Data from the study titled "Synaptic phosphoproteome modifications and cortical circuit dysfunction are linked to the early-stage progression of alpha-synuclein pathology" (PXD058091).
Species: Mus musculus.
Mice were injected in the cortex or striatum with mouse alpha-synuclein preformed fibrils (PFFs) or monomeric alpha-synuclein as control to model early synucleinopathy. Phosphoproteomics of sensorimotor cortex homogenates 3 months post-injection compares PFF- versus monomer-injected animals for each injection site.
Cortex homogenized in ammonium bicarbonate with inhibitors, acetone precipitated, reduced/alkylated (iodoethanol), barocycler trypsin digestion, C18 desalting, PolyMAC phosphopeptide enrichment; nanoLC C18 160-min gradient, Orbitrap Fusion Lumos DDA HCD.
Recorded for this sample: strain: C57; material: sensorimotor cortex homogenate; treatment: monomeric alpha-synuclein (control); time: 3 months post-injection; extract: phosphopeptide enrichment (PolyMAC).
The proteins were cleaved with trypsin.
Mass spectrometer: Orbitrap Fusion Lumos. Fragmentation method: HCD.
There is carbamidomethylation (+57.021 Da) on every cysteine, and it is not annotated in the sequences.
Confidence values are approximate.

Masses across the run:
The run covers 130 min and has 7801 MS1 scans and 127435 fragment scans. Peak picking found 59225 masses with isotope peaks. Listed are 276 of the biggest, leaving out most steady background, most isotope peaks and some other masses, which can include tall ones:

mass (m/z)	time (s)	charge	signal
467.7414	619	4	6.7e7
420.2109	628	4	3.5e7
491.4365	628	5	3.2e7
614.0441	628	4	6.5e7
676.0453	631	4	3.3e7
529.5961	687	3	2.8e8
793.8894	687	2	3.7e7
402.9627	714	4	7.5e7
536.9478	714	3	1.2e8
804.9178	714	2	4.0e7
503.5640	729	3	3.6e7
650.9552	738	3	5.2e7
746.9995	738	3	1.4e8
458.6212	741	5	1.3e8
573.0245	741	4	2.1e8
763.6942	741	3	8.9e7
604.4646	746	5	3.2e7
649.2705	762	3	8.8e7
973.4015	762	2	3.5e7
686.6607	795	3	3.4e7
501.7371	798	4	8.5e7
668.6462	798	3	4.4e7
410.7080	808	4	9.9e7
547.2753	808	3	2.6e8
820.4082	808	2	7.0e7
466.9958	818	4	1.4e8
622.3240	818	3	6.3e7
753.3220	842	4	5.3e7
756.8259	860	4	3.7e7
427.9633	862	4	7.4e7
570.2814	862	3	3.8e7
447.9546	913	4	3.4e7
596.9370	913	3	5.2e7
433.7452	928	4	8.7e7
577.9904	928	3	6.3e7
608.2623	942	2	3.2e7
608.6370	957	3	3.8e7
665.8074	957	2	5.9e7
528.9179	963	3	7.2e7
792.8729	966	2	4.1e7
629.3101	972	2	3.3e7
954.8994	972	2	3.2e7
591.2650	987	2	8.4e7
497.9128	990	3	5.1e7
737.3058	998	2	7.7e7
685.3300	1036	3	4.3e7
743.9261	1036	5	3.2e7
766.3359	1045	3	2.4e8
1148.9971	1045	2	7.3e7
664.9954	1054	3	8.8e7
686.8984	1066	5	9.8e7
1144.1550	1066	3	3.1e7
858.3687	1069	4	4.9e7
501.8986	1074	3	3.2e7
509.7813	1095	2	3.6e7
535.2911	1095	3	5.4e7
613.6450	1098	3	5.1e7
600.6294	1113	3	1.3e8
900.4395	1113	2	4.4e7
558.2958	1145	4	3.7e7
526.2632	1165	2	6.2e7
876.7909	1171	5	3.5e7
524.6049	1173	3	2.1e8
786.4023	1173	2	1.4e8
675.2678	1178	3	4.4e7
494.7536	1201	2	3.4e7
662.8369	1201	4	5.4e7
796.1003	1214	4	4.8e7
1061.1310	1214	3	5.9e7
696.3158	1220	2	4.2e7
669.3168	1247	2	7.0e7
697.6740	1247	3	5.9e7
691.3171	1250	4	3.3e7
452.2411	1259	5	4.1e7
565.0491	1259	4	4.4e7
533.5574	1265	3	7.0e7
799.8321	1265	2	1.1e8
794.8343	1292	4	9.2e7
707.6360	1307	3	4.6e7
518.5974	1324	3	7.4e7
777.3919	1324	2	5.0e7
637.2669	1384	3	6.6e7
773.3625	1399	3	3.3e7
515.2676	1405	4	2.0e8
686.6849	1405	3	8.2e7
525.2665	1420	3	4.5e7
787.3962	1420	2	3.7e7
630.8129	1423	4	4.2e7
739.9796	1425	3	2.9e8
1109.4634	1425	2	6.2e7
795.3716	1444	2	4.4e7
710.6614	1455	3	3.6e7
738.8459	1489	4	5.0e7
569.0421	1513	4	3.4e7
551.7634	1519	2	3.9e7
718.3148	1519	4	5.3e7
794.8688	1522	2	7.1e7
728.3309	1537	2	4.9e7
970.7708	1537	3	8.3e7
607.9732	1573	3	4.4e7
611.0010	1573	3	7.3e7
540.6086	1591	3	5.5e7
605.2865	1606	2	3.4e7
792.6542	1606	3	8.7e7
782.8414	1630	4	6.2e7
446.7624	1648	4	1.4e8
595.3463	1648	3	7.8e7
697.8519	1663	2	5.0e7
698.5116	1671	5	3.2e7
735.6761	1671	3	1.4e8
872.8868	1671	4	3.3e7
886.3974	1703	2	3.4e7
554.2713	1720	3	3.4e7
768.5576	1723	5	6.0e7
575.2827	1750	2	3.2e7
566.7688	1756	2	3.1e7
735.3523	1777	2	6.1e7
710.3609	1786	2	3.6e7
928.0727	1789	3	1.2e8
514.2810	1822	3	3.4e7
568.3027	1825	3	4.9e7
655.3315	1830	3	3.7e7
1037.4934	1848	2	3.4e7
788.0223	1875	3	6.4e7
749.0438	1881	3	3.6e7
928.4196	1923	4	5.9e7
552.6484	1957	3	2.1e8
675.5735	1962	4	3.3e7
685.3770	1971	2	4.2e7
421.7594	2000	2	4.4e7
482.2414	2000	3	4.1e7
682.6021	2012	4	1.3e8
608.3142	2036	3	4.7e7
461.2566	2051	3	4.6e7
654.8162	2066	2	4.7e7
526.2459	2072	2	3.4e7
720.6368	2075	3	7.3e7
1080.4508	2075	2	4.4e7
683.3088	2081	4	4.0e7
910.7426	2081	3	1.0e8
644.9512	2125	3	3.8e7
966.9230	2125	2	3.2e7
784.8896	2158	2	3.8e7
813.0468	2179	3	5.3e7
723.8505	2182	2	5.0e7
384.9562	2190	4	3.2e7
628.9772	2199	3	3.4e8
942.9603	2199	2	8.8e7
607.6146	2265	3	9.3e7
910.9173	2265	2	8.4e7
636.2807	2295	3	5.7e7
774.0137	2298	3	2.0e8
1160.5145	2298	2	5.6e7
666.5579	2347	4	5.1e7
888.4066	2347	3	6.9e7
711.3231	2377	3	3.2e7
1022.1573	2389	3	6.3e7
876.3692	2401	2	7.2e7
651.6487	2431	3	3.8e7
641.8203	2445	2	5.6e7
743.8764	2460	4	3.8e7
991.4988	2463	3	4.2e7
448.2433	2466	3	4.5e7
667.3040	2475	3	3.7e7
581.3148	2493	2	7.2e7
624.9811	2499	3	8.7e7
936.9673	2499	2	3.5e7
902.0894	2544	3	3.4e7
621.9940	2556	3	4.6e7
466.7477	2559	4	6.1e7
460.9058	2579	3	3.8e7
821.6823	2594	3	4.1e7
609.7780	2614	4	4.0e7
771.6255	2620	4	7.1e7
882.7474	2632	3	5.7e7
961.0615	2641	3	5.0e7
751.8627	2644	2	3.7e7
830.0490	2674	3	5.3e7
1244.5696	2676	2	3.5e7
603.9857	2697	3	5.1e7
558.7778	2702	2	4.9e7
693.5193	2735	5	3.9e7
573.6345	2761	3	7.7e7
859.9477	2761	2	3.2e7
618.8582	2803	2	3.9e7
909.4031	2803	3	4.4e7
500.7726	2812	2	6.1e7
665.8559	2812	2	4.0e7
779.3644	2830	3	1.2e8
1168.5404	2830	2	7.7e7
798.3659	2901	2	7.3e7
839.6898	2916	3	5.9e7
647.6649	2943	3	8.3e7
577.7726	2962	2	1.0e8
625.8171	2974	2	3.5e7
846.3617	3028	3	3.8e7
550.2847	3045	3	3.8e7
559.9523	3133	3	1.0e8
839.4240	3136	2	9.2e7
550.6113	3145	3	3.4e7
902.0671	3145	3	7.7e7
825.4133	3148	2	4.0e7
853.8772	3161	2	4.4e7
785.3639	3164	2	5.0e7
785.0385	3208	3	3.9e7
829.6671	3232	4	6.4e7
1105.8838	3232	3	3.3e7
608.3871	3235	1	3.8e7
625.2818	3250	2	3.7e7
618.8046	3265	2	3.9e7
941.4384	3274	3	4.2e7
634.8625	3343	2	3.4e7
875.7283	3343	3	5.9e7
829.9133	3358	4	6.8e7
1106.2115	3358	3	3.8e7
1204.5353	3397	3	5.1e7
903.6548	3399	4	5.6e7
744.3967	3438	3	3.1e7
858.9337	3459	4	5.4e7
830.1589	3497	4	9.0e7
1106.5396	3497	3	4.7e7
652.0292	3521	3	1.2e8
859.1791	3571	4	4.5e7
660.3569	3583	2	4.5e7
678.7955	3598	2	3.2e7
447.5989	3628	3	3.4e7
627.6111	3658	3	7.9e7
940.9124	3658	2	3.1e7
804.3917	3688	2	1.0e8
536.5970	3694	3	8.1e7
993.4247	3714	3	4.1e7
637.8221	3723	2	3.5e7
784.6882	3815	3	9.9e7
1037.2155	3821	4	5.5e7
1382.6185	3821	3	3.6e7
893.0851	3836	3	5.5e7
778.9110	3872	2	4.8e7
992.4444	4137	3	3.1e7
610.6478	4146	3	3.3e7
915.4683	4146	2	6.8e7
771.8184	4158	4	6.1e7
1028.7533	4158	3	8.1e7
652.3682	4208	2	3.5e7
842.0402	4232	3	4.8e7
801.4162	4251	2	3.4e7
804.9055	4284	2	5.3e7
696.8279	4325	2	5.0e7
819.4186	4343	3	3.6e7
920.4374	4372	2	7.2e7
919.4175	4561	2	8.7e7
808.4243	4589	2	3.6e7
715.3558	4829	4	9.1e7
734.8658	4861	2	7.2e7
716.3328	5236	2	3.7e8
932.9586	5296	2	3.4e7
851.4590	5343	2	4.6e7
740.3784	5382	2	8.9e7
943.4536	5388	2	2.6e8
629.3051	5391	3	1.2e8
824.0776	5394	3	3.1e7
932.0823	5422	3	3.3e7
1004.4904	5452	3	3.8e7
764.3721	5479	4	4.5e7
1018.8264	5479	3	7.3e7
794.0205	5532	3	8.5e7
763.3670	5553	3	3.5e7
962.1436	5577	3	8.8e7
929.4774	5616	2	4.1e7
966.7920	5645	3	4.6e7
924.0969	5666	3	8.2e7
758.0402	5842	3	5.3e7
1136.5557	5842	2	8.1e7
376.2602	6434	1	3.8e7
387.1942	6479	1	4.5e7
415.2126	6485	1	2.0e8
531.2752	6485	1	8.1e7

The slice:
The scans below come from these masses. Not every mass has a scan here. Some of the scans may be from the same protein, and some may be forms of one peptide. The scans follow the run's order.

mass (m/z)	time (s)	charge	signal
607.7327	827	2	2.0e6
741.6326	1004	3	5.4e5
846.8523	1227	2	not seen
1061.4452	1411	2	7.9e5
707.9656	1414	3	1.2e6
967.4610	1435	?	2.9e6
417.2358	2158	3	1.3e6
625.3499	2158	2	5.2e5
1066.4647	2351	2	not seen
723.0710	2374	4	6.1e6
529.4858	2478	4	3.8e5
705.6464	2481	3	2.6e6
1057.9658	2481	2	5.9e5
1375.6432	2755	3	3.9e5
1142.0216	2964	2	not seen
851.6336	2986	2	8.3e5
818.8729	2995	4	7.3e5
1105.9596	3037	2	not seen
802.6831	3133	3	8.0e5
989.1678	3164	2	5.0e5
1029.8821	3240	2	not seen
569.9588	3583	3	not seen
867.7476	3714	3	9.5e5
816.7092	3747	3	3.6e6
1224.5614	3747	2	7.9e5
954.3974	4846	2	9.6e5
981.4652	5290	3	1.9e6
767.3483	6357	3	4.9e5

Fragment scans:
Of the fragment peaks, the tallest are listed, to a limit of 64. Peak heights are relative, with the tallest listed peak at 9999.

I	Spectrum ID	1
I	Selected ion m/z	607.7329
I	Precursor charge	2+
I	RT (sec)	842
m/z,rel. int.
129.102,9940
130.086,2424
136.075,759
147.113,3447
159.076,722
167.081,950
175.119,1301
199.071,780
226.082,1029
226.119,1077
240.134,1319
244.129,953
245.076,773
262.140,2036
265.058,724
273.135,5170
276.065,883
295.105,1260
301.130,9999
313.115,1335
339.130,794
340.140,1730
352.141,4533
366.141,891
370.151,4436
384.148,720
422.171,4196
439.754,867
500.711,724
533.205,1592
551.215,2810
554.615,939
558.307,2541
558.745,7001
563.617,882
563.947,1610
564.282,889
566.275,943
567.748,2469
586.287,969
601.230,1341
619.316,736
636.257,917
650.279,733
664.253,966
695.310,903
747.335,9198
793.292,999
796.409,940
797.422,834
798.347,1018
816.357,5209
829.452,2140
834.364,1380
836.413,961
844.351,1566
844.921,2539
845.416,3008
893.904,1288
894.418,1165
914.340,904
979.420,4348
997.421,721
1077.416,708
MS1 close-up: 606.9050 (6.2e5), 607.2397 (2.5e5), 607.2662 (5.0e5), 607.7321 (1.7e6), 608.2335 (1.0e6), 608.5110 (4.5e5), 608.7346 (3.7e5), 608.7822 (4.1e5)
Peak assignments: 129.10 [y1-H2O+] | 130.09 [y1-NH3+] | 136.08 [imm Y] | 147.11 [y1+] | 244.13 [y2-H2O+] | 262.14 [y2+] | 265.06 [internal S[Phospho]P] | 273.14 [a2+] | 276.07 [internal CD] | 301.13 [b2+] | 370.15 [b3-H3PO4+] | 422.17 [y3+] | 533.21 [y4-H2O+] | 551.22 [y4+] | 558.75 [p-H3PO4++] | 566.28 [b5-H3PO4+] | 601.23 [internal PVECD] | 636.26 [a5+] | 650.28 [y5+] | 664.25 [b5+] | 695.31 [b6-H3PO4+] | 747.34 [y6+] | 793.29 [b6+] | 816.36 [y7-H3PO4+] | 914.34 [y7+] | 979.42 [y8-H3PO4+]
Top hit: HYS[Phospho]PVECDK (prob. 0.99)

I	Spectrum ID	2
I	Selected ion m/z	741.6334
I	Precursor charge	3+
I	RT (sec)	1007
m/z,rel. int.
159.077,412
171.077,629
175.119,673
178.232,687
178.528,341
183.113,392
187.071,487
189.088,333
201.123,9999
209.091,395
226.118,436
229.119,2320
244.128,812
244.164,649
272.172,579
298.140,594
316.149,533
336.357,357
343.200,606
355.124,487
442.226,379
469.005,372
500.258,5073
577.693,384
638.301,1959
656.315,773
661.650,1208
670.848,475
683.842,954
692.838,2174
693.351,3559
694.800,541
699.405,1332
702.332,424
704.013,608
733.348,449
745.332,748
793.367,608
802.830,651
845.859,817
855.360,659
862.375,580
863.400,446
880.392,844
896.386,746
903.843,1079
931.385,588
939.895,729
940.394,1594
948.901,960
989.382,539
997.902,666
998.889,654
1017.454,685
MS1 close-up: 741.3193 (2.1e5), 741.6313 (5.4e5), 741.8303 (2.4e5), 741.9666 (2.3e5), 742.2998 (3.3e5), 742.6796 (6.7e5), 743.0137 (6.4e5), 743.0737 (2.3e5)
Peak assignments: 171.08 [internal ST-H2O] | 175.12 [y1+] | 189.09 [internal ST] | 201.12 [a2+] | 229.12 [b2+] | 298.14 [b3-H2O+] | 316.15 [b3+] | 500.26 [y6+] | 656.32 [y8-H3PO4+] | 793.37 [y9-H3PO4+] | 802.83 [y15++] | 880.39 [y10-H3PO4+] | 903.84 [y17++] | 948.90 [y19-H3PO4++] | 989.38 [y19-NH3++] | 997.90 [y19++] | 1017.45 [y11-H3PO4+]
Top hit: DLSTSDTCVEHSHSS[Phospho]PGGGGR (prob. 0.80); else DLSTSDTCVEHSHS[Phospho]SPGGGGR (prob. 0.20)
The site of the modification is ambiguous.

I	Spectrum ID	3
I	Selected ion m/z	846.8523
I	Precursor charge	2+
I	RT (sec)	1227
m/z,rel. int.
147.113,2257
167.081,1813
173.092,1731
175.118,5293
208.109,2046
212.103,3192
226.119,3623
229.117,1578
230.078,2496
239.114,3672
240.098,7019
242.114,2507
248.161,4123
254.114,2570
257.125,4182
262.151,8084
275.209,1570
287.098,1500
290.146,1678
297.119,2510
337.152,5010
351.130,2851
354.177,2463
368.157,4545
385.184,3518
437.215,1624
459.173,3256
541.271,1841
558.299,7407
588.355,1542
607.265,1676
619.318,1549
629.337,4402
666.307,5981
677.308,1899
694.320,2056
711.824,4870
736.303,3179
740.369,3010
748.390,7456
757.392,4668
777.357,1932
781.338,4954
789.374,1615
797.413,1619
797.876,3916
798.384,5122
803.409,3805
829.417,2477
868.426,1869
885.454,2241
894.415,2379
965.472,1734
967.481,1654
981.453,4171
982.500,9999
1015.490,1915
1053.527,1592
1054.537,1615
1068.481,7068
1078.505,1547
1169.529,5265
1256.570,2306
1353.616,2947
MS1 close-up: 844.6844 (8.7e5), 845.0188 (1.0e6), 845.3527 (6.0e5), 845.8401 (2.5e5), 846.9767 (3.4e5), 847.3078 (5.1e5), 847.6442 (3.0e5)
Peak assignments: 173.09 [b2+] | 175.12 [y1+] | 242.11 [b3-H3PO4+] | 262.15 [y2+] | 666.31 [y6+] | 677.31 [y13++] | 711.82 [y14-H3PO4++] | 781.34 [y7+] | 797.88 [p-H3PO4++] | 798.38 [p-H3PO4++ isotope] | 894.42 [y8+] | 981.45 [y9+] | 1068.48 [y10+] | 1169.53 [y11+] | 1256.57 [y12+] | 1353.62 [y13+]
Top hit: TAS[Phospho]PSTSSIDSTTDSR (prob. 0.99)

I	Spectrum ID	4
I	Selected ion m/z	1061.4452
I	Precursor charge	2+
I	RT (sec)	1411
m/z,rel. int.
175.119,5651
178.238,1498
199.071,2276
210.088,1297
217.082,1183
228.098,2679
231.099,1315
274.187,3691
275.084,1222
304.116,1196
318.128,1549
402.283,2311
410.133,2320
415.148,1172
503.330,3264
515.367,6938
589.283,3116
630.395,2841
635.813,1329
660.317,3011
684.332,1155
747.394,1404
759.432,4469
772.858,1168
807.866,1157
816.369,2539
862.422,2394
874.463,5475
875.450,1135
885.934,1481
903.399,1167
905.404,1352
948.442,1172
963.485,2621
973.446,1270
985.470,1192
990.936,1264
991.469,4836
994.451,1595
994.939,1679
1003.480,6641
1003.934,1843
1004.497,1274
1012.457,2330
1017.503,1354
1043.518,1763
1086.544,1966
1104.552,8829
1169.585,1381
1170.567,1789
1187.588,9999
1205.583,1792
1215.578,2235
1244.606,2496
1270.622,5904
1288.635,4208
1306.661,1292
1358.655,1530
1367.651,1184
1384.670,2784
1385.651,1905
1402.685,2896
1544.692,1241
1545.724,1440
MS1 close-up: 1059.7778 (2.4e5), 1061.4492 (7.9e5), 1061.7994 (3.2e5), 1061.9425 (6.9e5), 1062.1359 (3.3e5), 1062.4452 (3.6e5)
Peak assignments: 175.12 [y1+] | 199.07 [internal ES-H2O] | 217.08 [internal ES] | 228.10 [b3-H2O+] | 231.10 [internal TE] | 274.19 [y2+] | 318.13 [internal STE] | 402.28 [y3+] | 515.37 [y4+] | 630.40 [y5+] | 759.43 [y6+] | 874.46 [y7+] | 1012.46 [p-H3PO4++] | 1086.54 [y9-H2O+] | 1104.55 [y9+] | 1187.59 [y10-H3PO4+] | 1288.64 [y11-H3PO4+] | 1402.69 [y12-H3PO4+]
Top hit: GSTESCNTT[Phospho]TEDEDLKVR (prob. 0.70); else GSTESCNTTT[Phospho]EDEDLKVR (prob. 0.05); else GSTESCNT[Phospho]TTEDEDLKVR (prob. 0.05)
The site of the modification is ambiguous.

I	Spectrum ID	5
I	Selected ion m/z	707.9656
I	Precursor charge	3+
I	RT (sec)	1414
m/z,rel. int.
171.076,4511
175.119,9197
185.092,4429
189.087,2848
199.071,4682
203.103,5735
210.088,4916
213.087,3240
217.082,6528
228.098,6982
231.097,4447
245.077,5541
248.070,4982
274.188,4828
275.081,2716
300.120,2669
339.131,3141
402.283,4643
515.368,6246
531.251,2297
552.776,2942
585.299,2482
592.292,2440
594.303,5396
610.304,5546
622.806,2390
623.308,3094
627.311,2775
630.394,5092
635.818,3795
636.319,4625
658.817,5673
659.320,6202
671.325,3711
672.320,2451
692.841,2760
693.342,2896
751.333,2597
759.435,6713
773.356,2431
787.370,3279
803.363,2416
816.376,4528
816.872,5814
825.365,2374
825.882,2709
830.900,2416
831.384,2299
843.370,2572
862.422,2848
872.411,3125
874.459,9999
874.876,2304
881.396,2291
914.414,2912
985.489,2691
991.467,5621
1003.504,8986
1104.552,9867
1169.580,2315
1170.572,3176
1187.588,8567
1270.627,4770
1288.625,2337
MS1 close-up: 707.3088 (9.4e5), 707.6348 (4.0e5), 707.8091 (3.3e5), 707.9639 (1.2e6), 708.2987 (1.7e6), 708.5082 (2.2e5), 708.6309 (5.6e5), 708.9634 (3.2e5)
Peak assignments: 175.12 [y1+] | 228.10 [b3-H2O+] | 274.19 [y2+] | 402.28 [y3+] | 515.37 [y4+] | 552.78 [y9++] | 594.30 [y10-H3PO4++] | 630.39 [y5+] | 759.44 [y6+] | 825.37 [y14-H3PO4++] | 874.46 [y7+] | 985.49 [y8-H2O+] | 1003.50 [y8+] | 1104.55 [y9+] | 1187.59 [y10-H3PO4+] | 1288.63 [y11-H3PO4+]
Top hit: GSTESCNTT[Phospho]TEDEDLKVR (prob. 0.45); else GSTES[Phospho]CNTTTEDEDLKVR (prob. 0.25); else GSTESCNT[Phospho]TTEDEDLKVR (prob. 0.10)
The site of the modification is ambiguous.

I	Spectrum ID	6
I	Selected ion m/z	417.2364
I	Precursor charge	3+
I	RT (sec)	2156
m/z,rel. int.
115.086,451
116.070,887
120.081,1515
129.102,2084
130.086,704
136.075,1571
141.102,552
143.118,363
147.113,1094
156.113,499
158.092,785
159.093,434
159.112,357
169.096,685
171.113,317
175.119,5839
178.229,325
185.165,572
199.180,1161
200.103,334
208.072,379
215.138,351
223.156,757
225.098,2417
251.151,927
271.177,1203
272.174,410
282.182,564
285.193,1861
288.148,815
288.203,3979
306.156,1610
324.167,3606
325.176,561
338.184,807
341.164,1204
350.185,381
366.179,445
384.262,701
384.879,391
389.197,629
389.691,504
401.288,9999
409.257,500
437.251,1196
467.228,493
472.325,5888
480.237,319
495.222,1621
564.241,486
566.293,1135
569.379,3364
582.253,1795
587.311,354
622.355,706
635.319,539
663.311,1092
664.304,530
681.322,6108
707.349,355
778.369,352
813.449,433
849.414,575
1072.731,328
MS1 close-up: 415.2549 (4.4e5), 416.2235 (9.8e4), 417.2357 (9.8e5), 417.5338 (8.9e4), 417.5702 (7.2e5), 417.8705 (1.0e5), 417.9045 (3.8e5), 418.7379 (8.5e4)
Peak assignments: 158.09 [y1-NH3+] | 159.11 [a2+] | 169.10 [b2-H2O+] | 175.12 [y1+] | 223.16 [internal HI-CO] | 225.10 [internal SH] | 251.15 [internal HI] | 271.18 [y2-NH3+] | 282.18 [internal PAL] | 285.19 [y5++] | 288.20 [y2+] | 306.16 [b3-H2O+] | 324.17 [b3+] | 338.18 [internal SHI] | 341.16 [b6++] | 384.26 [y3-NH3+] | 389.69 [b7++] | 401.29 [y3+] | 409.26 [a4+] | 437.25 [b4+] | 467.23 [internal SHIE] | 472.33 [y4+] | 495.22 [internal HIED] | 566.29 [b5+] | 569.38 [y5+] | 663.31 [b6-H2O+] | 681.32 [b6+] | 778.37 [b7+] | 813.45 [y7+] | 849.41 [b8+]
Top hit: VSHIEDPALIR (prob. 0.99)

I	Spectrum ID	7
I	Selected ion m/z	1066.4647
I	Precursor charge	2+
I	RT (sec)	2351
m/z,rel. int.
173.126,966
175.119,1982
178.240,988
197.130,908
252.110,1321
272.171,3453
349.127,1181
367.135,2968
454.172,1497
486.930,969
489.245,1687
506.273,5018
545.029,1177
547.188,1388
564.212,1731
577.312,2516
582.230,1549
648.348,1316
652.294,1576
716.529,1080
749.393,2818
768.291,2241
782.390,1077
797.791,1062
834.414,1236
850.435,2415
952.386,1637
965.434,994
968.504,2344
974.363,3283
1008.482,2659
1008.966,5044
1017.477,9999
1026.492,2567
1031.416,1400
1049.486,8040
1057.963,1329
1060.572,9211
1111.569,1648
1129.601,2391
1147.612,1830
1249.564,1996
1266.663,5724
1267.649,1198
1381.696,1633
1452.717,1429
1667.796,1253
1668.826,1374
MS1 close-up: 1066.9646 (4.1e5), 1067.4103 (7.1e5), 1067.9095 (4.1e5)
Peak assignments: 175.12 [y1+] | 252.11 [internal NH] | 349.13 [b3-H2O+] | 367.14 [b3+] | 454.17 [b4+] | 489.25 [y4-NH3+] | 506.27 [y4+] | 564.21 [b5-H2O+] | 577.31 [y5+] | 582.23 [b5+] | 648.35 [y6+] | 749.39 [y7+] | 768.29 [b7+] | 834.41 [y16-H3PO4++] | 850.44 [y8+] | 974.36 [b9-H3PO4+] | 1008.97 [y18++] | 1017.48 [p-H3PO4++] | 1057.96 [p-NH3++] | 1060.57 [y10+] | 1129.60 [y11-H3PO4+] | 1266.66 [y12-H3PO4+] | 1381.70 [y13-H3PO4+] | 1452.72 [y14-H3PO4+] | 1667.80 [y16-H3PO4+]
Top hit: DNHSQADHS[Phospho]PLTTAAPFSR (prob. 0.99)

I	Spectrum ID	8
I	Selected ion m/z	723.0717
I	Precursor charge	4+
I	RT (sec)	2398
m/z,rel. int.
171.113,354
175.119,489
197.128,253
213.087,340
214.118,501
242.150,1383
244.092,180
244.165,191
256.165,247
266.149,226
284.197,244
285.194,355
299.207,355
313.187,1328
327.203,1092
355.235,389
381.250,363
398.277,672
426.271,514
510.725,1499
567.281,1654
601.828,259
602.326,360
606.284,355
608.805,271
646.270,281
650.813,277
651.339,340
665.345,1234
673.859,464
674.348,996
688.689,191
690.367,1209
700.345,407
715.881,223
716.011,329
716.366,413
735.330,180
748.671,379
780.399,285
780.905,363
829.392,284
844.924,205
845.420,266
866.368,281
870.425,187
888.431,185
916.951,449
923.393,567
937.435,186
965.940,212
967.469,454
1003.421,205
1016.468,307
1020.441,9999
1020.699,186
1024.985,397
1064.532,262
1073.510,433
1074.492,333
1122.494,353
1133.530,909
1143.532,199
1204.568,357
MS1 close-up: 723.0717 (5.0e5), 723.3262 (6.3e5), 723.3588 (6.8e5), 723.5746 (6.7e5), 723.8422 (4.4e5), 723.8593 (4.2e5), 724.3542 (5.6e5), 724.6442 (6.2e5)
Peak assignments: 175.12 [y1+] | 242.15 [b2+] | 601.83 [y11-H3PO4++] | 602.33 [y11-H3PO4++ isotope] | 646.27 [b6+] | 650.81 [y11++] | 690.37 [y6+] | 700.35 [y12++] | 715.88 [y13-H3PO4++] | 748.67 [y20+++] | 780.40 [y14-H3PO4++] | 780.91 [y14-H3PO4++ isotope] | 829.39 [y14++] | 844.92 [y15-H3PO4++] | 845.42 [y15-H3PO4++ isotope] | 888.43 [y16-H3PO4++] | 916.95 [y17-H3PO4++] | 937.44 [y16++] | 965.94 [y17++] | 967.47 [y18-H3PO4++] | 1016.47 [y18++] | 1024.99 [y19-H3PO4++] | 1073.51 [y20-H3PO4++] | 1122.49 [y20++]
Top hit: LQDSSDPDTGSEEEVSSRLS[Phospho]PPHSPR (prob. 0.65); else LQDSSDPDTGSEEEVSS[Phospho]RLSPPHSPR (prob. 0.15); else LQDSSDPDTGSEEEVS[Phospho]SRLSPPHSPR (prob. 0.15)
The site of the modification is ambiguous.
Probable co-eluting peptide: VAAALPGMESTQDR, 2+, precursor 723.36. Ions: 171.11 [b2+] | 313.19 [b4+] | 426.27 [b5+] | 606.28 [y5+] | 735.33 [y6+] | 866.37 [y7+] | 923.39 [y8+] | 1020.44 [y9+] | 1133.53 [y10+] | 1204.57 [y11+]

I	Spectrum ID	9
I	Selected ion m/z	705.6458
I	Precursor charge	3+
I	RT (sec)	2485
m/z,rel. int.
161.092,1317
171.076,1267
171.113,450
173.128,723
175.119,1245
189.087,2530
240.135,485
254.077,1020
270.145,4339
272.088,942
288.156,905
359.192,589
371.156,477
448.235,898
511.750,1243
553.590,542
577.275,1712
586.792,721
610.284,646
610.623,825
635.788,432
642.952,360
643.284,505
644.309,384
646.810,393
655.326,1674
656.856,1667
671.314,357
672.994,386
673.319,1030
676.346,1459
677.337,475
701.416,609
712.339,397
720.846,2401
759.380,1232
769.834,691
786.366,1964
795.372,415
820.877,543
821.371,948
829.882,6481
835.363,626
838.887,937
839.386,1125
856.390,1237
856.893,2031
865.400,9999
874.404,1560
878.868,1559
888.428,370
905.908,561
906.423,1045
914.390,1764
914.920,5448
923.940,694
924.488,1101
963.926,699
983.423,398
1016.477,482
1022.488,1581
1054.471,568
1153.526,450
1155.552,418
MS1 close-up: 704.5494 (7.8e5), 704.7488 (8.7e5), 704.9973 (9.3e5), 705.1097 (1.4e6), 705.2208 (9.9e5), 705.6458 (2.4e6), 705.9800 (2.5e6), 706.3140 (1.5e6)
Peak assignments: 161.09 [a2+] | 171.08 [b2-H2O+] | 171.11 [internal VA] | 175.12 [y1+] | 189.09 [b2+] | 270.15 [b3-H2O+] | 288.16 [b3+] | 359.19 [b4+] | 448.24 [y3+] | 586.79 [y9-H3PO4++] | 635.79 [y9++] | 642.95 [y15+++] | 643.28 [y15+++ isotope] | 655.33 [y10-H3PO4++] | 671.31 [b12-H3PO4++] | 672.99 [p-H3PO4+++] | 676.35 [y5+] | 720.85 [b13-H3PO4++] | 759.38 [y6-H3PO4+] | 769.83 [b13++] | 786.37 [y12-H3PO4++] | 829.88 [y13-H3PO4++] | 835.36 [y12++] | 865.40 [y14-H3PO4++] | 878.87 [y13++] | 888.43 [y7-H3PO4+] | 914.39 [y14++] | 963.93 [y15++] | 1016.48 [y8-H3PO4+]
Top hit: STVASMMHRQET[Phospho]VECLR (prob. 0.99)

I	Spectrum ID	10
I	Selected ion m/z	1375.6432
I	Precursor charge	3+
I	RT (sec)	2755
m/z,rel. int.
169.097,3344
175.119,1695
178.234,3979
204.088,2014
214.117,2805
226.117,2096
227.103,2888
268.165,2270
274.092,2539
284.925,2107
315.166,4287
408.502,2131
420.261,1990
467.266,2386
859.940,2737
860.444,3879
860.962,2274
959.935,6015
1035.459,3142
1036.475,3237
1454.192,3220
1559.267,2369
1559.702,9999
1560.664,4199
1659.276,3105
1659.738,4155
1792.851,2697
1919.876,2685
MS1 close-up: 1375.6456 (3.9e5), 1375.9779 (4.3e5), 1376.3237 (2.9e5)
Peak assignments: -
Top hit: unassigned

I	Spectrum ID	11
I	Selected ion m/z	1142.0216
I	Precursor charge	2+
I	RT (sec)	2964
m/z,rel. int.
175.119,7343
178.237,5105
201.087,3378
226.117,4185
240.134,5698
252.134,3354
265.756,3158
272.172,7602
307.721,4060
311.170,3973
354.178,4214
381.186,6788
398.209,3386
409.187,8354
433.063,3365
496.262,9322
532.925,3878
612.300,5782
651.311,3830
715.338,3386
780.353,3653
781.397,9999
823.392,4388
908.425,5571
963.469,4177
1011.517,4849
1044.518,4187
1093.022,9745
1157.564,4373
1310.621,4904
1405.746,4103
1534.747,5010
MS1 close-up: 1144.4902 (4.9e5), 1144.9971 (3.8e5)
Peak assignments: 175.12 [y1+] | 381.19 [a4+] | 409.19 [b4+] | 496.26 [y4+] | 651.31 [b6+] | 780.35 [b7+] | 781.40 [y7+]
Top hit: DVGHLEEGASGGLLS[Phospho]PSTPHSR (prob. 0.85)

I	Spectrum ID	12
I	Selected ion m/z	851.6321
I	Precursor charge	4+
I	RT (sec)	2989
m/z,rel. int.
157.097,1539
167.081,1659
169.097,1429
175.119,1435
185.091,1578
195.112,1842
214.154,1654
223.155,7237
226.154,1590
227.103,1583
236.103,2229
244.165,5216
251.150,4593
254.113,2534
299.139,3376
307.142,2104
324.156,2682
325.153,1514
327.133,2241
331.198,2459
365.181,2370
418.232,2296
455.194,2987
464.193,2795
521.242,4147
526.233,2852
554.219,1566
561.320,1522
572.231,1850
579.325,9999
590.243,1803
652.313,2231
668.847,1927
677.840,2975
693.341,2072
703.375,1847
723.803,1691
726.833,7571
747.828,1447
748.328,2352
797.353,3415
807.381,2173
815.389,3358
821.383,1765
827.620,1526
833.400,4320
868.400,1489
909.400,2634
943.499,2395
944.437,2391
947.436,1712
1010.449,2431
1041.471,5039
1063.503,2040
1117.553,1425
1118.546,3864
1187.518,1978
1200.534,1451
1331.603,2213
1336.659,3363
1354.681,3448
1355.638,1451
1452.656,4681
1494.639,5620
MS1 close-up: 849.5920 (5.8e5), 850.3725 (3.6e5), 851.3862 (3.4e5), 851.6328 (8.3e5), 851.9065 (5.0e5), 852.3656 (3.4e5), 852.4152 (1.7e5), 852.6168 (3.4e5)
Peak assignments: 254.11 [y6+++] | 299.14 [a2+] | 324.16 [internal PPE] | 327.13 [b2+] | 455.19 [internal PPEM] | 464.19 [b3+] | 521.24 [y9++] | 526.23 [internal PPEMA] | 561.32 [y5-H2O+] | 579.33 [y5+] | 747.83 [b12++] | 748.33 [b12++ isotope] | 909.40 [b15++] | 943.50 [y9-H3PO4+] | 944.44 [y8+] | 1010.45 [b17++] | 1041.47 [y9+] | 1063.50 [b9+] | 1200.53 [b10+] | 1331.60 [b11+] | 1494.64 [b12+]
Top hit: YYHSPTNTVHMYPPEMAPSSAPPST[Phospho]PPTHK at M+1 (prob. 0.70); else YYHSPTNTVHMYPPEMAPSSAPPS[Phospho]TPPTHK at M+1 (prob. 0.20)
The site of the modification is ambiguous.

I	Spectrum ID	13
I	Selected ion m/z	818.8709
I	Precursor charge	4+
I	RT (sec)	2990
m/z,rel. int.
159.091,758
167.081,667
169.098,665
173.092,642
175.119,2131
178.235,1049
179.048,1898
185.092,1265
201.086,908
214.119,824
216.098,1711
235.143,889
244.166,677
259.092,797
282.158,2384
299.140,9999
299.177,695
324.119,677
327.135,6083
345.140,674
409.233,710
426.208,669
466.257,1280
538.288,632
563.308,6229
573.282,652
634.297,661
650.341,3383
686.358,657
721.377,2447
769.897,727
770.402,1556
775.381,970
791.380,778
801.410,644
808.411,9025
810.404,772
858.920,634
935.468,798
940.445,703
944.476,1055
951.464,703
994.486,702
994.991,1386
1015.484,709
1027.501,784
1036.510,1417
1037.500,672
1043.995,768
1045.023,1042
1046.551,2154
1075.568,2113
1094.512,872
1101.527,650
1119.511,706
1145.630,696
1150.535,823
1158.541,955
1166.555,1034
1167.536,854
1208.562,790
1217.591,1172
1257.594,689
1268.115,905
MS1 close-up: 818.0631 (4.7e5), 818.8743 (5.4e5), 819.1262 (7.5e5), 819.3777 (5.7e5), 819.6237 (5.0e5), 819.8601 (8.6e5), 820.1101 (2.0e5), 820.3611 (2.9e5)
Peak assignments: 159.09 [imm W] | 167.08 [internal PS-H2O] | 175.12 [y1+] | 185.09 [internal PS] | 214.12 [internal VN] | 216.10 [internal NT] | 282.16 [y5++] | 299.14 [a2+] | 327.14 [b2+] | 345.14 [internal TNE] | 409.23 [y3+] | 426.21 [b3+] | 466.26 [y4+] | 538.29 [y11++] | 563.31 [y5+] | 573.28 [internal TWER] | 650.34 [y6+] | 721.38 [y7+] | 791.38 [y8-NH3+] | 808.41 [y8+] | 1045.02 [y20-H3PO4++] | 1075.57 [y11+] | 1158.54 [y21++] | 1166.56 [y22-H3PO4++]
Top hit: YYVNTTTNETTWERPSSS[Phospho]PGISASPGPHR (prob. 0.55); else YYVNTTTNETTWERPS[Phospho]SSPGISASPGPHR (prob. 0.15); else YYVNTTTNETTWERPSS[Phospho]SPGISASPGPHR (prob. 0.15); else YYVNTTTNETT[Phospho]WERPSSSPGISASPGPHR (prob. 0.10)
The site of the modification is ambiguous.

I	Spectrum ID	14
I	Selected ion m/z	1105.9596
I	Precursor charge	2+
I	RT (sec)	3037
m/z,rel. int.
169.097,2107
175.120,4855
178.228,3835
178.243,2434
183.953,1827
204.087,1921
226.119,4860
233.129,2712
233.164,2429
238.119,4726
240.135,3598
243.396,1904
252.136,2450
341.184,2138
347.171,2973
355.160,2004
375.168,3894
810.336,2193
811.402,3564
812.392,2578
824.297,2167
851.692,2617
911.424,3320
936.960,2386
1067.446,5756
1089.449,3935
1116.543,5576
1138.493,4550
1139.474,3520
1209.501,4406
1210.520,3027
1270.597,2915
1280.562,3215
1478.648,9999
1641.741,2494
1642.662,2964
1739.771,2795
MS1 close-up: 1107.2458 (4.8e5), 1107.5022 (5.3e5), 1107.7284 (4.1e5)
Peak assignments: 175.12 [y1+] | 341.18 [internal PTAA] | 375.17 [b4-H3PO4+] | 810.34 [y7+] | 1067.45 [y10+] | 1138.49 [y11+] | 1209.50 [y12+] | 1280.56 [y13+] | 1478.65 [y15+] | 1641.74 [y16+]
Top hit: S[Phospho]FSAPYPTAAAGAETCSSAER (prob. 0.60); else SFS[Phospho]APYPTAAAGAETCSSAER (prob. 0.30)
The site of the modification is ambiguous.

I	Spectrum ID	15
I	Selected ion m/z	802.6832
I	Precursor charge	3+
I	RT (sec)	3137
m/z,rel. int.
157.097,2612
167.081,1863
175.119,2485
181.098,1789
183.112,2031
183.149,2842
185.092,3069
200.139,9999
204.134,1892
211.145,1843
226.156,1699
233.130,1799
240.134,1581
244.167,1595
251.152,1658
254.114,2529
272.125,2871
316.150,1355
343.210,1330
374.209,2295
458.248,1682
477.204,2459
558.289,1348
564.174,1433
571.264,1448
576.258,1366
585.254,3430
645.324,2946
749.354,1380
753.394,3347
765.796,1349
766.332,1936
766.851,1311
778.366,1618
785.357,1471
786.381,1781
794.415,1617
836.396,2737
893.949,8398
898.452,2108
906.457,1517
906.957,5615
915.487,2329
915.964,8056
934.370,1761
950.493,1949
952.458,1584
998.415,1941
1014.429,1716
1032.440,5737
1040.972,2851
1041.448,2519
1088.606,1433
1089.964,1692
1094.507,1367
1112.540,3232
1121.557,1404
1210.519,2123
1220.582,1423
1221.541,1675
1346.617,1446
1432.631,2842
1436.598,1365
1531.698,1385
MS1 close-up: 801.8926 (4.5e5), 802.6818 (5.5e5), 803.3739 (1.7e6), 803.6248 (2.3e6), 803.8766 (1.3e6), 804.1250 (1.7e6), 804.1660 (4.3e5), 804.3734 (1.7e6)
Peak assignments: 200.14 [a2+] | 204.13 [y2+] | 254.11 [internal PSS-H2O] | 272.13 [internal PSS] | 316.15 [y3-NH3+] | 645.32 [y7+] | 765.80 [y15++] | 1032.44 [y20-H2O++] | 1040.97 [y21-H3PO4++] | 1041.45 [y20++] | 1089.96 [y21++] | 1432.63 [y15-H3PO4+] | 1531.70 [y16-H3PO4+]
Top hit: NLPSSMFVSSDDASRS[Phospho]PASGEGK (prob. 0.60); else NLPSSMFVSSDDAS[Phospho]RSPASGEGK (prob. 0.15); else NLPSSMFVSS[Phospho]DDASRSPASGEGK (prob. 0.05)
The site of the modification is ambiguous.

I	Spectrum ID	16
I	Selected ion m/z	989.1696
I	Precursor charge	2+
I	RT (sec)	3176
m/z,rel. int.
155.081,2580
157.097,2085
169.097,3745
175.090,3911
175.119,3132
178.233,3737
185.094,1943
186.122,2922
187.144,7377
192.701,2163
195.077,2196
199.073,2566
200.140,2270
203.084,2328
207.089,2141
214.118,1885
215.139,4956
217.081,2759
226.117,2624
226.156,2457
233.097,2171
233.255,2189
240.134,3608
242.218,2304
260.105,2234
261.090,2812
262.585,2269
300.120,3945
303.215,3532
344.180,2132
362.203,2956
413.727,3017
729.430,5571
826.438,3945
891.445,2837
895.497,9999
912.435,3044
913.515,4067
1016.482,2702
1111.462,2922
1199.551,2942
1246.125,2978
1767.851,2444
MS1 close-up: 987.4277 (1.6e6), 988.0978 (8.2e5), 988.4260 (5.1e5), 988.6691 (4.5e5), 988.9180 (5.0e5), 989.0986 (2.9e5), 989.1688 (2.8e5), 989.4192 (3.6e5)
Peak assignments: -
Top hit: unknown

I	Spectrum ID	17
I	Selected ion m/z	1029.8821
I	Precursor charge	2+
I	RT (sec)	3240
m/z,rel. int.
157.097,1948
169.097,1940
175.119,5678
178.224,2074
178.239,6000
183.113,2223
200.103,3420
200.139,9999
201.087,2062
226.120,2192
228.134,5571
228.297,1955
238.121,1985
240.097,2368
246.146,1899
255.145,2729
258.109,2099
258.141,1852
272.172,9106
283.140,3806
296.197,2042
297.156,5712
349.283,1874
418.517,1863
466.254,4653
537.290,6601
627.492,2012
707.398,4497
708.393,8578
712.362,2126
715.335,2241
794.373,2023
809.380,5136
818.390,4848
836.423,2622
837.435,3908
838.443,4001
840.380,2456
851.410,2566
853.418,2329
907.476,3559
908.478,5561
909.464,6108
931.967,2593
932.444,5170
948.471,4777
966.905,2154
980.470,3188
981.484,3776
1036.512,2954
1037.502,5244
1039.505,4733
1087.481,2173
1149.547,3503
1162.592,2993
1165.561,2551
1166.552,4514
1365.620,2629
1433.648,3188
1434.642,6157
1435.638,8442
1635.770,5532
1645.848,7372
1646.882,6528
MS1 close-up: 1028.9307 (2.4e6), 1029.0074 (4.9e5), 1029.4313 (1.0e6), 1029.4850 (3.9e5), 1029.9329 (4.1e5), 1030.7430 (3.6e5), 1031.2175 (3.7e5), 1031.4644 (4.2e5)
Peak assignments: -
Top hit: no peptide assigned

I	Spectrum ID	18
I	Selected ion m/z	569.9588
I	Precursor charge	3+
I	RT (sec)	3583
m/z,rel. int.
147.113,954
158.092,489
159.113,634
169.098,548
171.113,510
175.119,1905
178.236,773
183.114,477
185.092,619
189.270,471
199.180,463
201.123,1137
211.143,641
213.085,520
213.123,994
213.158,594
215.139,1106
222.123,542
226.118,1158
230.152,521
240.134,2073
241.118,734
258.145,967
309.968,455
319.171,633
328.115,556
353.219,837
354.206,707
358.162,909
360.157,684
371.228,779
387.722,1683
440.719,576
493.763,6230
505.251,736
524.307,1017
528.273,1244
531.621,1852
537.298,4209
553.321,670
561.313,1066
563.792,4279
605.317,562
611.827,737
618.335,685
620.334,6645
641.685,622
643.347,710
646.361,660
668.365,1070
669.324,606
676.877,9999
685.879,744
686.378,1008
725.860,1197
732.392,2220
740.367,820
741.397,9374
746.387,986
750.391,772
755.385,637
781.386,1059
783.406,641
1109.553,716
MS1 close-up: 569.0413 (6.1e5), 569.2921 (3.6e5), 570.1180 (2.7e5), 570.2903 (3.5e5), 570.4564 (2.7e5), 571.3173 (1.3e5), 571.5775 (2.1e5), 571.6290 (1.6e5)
Peak assignments: 158.09 [y1-NH3+] | 175.12 [y1+] | 185.09 [internal PD-CO] | 213.09 [internal PD] | 230.15 [a2+] | 240.13 [b2-H2O+] | 241.12 [b2-NH3+] | 258.15 [b2+] | 319.17 [y3+] | 353.22 [b3-H2O+] | 354.21 [b3-NH3+] | 371.23 [b3+] | 387.72 [y6++] | 493.76 [y8++] | 505.25 [y4+] | 528.27 [y9-H3PO4++] | 537.30 [p-H3PO4+++] | 553.32 [b10-H3PO4++] | 563.79 [y10-H3PO4++] | 618.34 [y5+] | 620.33 [y11-H3PO4++] | 646.36 [b11-H3PO4++] | 669.32 [y11++] | 676.88 [y12-H3PO4++] | 725.86 [y12++] | 741.40 [y13-H3PO4++] | 781.39 [y13-H2O++]
Top hit: KEILAS[Phospho]PDRLWGSR (prob. 0.99)

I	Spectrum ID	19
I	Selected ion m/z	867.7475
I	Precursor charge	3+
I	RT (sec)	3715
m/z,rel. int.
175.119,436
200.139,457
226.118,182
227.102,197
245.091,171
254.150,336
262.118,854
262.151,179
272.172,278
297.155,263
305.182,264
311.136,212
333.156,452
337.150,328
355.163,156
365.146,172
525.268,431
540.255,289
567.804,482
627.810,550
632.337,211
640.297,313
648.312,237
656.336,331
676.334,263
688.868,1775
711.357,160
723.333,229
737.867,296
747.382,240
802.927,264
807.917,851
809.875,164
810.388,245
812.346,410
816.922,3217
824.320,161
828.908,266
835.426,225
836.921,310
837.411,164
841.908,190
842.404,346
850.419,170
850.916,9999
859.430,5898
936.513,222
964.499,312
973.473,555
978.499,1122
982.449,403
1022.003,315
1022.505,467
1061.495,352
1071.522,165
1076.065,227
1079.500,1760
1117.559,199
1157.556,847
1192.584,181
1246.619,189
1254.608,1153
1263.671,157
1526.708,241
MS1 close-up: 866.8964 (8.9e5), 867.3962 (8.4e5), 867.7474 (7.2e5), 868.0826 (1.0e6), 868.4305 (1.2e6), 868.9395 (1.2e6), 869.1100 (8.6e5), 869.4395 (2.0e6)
Peak assignments: 245.09 [b2-NH3+] | 262.12 [b2+] | 305.18 [y3+] | 333.16 [b3+] | 525.27 [y5+] | 540.26 [y11++] | 640.30 [y6+] | 656.34 [b13-H3PO4++] | 737.87 [y15-H2O++] | 810.39 [b15++] | 812.35 [y8+] | 973.47 [y20-H3PO4++] | 982.45 [y10+] | 1022.00 [y21-H3PO4++] | 1022.51 [y21-H3PO4++ isotope] | 1061.50 [y11-H2O+] | 1079.50 [y11+] | 1192.58 [y12+]
Top hit: FNAKPGVIDS[Phospho]KGDIPGLGDDGYGTK (prob. 0.90)

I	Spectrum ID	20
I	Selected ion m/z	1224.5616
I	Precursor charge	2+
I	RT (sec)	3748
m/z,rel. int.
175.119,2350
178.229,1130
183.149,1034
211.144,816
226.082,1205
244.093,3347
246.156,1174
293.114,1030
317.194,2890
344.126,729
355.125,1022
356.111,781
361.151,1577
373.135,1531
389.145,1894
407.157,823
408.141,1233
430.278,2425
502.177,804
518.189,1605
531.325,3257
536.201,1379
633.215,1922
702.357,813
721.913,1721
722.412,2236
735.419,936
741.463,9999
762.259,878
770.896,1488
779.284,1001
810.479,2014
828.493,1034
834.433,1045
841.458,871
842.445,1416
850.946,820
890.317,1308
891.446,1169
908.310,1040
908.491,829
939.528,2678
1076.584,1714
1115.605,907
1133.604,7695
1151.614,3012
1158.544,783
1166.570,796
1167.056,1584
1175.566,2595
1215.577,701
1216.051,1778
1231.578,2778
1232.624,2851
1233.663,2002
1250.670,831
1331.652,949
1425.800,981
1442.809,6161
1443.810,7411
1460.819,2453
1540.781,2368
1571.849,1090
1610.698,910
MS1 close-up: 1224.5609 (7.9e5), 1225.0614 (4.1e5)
Peak assignments: 175.12 [y1+] | 183.15 [internal PL-CO] | 211.14 [internal PL] | 226.08 [b2-H2O+] | 244.09 [b2+] | 246.16 [y2+] | 293.11 [internal YE] | 317.19 [y3+] | 355.13 [internal EDQ-H2O] | 373.14 [internal EDQ] | 389.15 [b3-H2O+] | 407.16 [b3+] | 408.14 [internal YED] | 430.28 [y4+] | 502.18 [internal EDQE] | 518.19 [b4-H2O+] | 531.33 [y5+] | 536.20 [b4+] | 633.22 [b5-H2O+] | 721.91 [y14-H3PO4++] | 722.41 [y14-H3PO4++ isotope] | 741.46 [y7+] | 762.26 [b6-NH3+] | 770.90 [y14++] | 779.28 [b6+] | 810.48 [y8-H3PO4+] | 890.32 [b7-H2O+] | 939.53 [y9-H3PO4+] | 1076.58 [y10-H3PO4+] | 1133.60 [y11-H3PO4+] | 1175.57 [p-H3PO4++] | 1216.05 [p-NH3++] | 1231.58 [y11+] | 1442.81 [y14-H3PO4+] | 1443.81 [y14-H3PO4+ isotope] | 1540.78 [y14+] | 1571.85 [y15-H3PO4+]
Top hit: ENYEDQEPLVGHES[Phospho]PITLAAR (prob. 0.99)

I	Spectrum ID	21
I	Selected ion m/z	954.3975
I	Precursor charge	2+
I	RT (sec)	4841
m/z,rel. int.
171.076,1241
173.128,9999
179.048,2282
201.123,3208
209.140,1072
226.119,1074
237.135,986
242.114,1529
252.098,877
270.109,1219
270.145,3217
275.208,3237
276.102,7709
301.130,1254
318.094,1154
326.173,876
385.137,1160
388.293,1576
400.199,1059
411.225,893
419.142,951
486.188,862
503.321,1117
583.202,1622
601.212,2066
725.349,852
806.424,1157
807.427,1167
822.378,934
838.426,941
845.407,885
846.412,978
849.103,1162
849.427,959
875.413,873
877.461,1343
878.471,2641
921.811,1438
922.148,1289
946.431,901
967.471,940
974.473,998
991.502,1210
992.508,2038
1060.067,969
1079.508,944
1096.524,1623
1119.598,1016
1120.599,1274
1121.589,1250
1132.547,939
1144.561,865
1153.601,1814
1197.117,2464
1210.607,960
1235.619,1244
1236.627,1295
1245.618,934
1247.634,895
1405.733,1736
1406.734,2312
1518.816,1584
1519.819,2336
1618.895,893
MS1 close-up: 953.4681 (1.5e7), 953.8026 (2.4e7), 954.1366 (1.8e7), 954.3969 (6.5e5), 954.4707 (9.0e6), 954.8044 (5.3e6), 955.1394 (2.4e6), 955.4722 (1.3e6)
Peak assignments: 270.11 [b3-H3PO4+] | 385.14 [b4-H3PO4+] | 411.23 [y3+] | 486.19 [b5-H3PO4+] | 601.21 [b6-H3PO4+] | 725.35 [y6+] | 838.43 [y7+] | 967.47 [y8+] | 1079.51 [y9-NH3+] | 1096.52 [y9+]
Top hit: [Acetyl]-GST[Phospho]DTDIEELENATYK (prob. 0.35); else [Acetyl]-GS[Phospho]TDTDIEELENATYK (prob. 0.35); else [Acetyl]-GSTDT[Phospho]DIEELENATYK (prob. 0.20)
The site of the modification is ambiguous.

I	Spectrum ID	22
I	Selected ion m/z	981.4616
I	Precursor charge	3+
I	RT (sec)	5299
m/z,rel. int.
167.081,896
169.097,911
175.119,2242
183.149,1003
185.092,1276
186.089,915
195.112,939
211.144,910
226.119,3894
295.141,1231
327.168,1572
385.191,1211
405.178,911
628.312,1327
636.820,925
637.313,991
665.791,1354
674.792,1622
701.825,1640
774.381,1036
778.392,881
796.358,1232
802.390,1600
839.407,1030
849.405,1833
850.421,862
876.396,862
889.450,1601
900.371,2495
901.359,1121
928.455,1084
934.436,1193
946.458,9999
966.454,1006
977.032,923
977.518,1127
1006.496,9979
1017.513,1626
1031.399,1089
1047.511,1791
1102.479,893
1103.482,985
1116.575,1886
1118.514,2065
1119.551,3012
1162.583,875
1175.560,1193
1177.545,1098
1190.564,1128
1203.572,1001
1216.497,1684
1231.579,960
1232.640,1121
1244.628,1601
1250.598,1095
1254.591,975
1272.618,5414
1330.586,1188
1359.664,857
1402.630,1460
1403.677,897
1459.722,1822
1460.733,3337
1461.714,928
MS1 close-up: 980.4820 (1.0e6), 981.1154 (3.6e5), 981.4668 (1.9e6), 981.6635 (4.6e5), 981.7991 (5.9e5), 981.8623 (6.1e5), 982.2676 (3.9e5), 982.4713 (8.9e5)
Peak assignments: 169.10 [b2+] | 175.12 [y1+] | 226.12 [b3+] | 295.14 [b4-H3PO4+] | 796.36 [y7+] | 876.40 [b9+] | 946.46 [y18-NH3++] | 1006.50 [y9+] | 1250.60 [b14-H3PO4+]
Top hit: APGS[Phospho]PVSSLSADQASSSTLLPLNSGEFSR (prob. 0.55); else APGSPVS[Phospho]SLSADQASSSTLLPLNSGEFSR (prob. 0.15); else APGSPVSS[Phospho]LSADQASSSTLLPLNSGEFSR (prob. 0.10)
The site of the modification is ambiguous.

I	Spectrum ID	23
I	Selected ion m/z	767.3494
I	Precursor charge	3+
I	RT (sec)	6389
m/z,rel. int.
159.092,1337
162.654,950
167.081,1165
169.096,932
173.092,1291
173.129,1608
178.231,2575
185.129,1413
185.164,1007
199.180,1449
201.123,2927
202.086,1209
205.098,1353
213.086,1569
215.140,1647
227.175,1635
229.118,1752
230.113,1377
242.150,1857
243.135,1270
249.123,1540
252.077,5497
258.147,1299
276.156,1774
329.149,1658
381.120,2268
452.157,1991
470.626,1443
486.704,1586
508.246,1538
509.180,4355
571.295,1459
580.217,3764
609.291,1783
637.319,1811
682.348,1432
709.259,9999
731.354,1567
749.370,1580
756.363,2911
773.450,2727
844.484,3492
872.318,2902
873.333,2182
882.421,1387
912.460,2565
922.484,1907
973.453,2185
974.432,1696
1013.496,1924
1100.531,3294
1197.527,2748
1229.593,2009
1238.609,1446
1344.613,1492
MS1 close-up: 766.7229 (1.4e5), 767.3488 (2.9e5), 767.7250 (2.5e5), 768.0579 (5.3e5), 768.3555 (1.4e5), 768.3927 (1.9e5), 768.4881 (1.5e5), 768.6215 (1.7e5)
Peak assignments: -
Top hit: no confident match

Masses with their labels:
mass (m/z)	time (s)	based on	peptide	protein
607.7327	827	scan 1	HYS[Phospho]PVECDK	Dlg2
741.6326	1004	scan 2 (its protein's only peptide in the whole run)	DLSTSDTCVEHSHSS[Phospho]PGGGGR (site uncertain)	Kcnk3 (rests on one peptide)
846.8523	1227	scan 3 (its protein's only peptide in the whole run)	TAS[Phospho]PSTSSIDSTTDSR	Acap3 (rests on one peptide)
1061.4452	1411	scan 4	GSTESCNTT[Phospho]TEDEDLKVR (uncertain)	Camk2g, if the peptide is right
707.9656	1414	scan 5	GSTESCNTT[Phospho]TEDEDLKVR (only a guess)	Camk2g, if the peptide is right
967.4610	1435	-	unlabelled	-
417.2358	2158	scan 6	VSHIEDPALIR	Ndufb4
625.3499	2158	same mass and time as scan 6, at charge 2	VSHIEDPALIR	Ndufb4
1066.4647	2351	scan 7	DNHSQADHS[Phospho]PLTTAAPFSR	SH3 domain-binding protein 1 (A0A2R8W6I7)
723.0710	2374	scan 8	LQDSSDPDTGSEEEVSSRLS[Phospho]PPHSPR (site uncertain)	Arhgef2
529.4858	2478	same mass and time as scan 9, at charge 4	STVASMMHRQET[Phospho]VECLR	Camk2g
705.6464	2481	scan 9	STVASMMHRQET[Phospho]VECLR	Camk2g
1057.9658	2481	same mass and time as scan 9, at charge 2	STVASMMHRQET[Phospho]VECLR	Camk2g
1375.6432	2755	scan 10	unlabelled	-
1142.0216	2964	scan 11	DVGHLEEGASGGLLS[Phospho]PSTPHSR	Tnks1bp1
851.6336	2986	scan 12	YYHSPTNTVHMYPPEMAPSSAPPST[Phospho]PPTHK at M+1 (site uncertain)	Usp8
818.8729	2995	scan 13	YYVNTTTNETTWERPSSS[Phospho]PGISASPGPHR (site uncertain)	a variant or close relative of Gas7
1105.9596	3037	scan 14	S[Phospho]FSAPYPTAAAGAETCSSAER (site uncertain)	Dact3
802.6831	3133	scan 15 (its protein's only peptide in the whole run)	NLPSSMFVSSDDASRS[Phospho]PASGEGK (uncertain)	Dbr1, if the peptide is right (rests on one peptide)
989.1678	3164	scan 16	unlabelled	-
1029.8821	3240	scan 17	unlabelled	-
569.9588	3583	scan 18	KEILAS[Phospho]PDRLWGSR	Tnks1bp1
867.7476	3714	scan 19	FNAKPGVIDS[Phospho]KGDIPGLGDDGYGTK	Dlg2
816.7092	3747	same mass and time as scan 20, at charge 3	ENYEDQEPLVGHES[Phospho]PITLAAR	Tnks1bp1
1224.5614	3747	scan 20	ENYEDQEPLVGHES[Phospho]PITLAAR	Tnks1bp1
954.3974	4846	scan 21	[Acetyl]-GST[Phospho]DTDIEELENATYK (site uncertain)	Pde1a
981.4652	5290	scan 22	APGS[Phospho]PVSSLSADQASSSTLLPLNSGEFSR (site uncertain)	Aspscr1
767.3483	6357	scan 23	unlabelled	-

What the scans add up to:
- Scans 1 and 19: 2 peptides of Disks large homolog 2 (Dlg2, Q91XM9). These scans cover residues 363-371 and 615-639 of its 852 residues.
- Scans 11, 18 and 20: 3 peptides of 182 kDa tankyrase-1-binding protein (Tnks1bp1, P58871). These scans cover residues 173-186, 589-609 and 1008-1029 of its 1720 residues.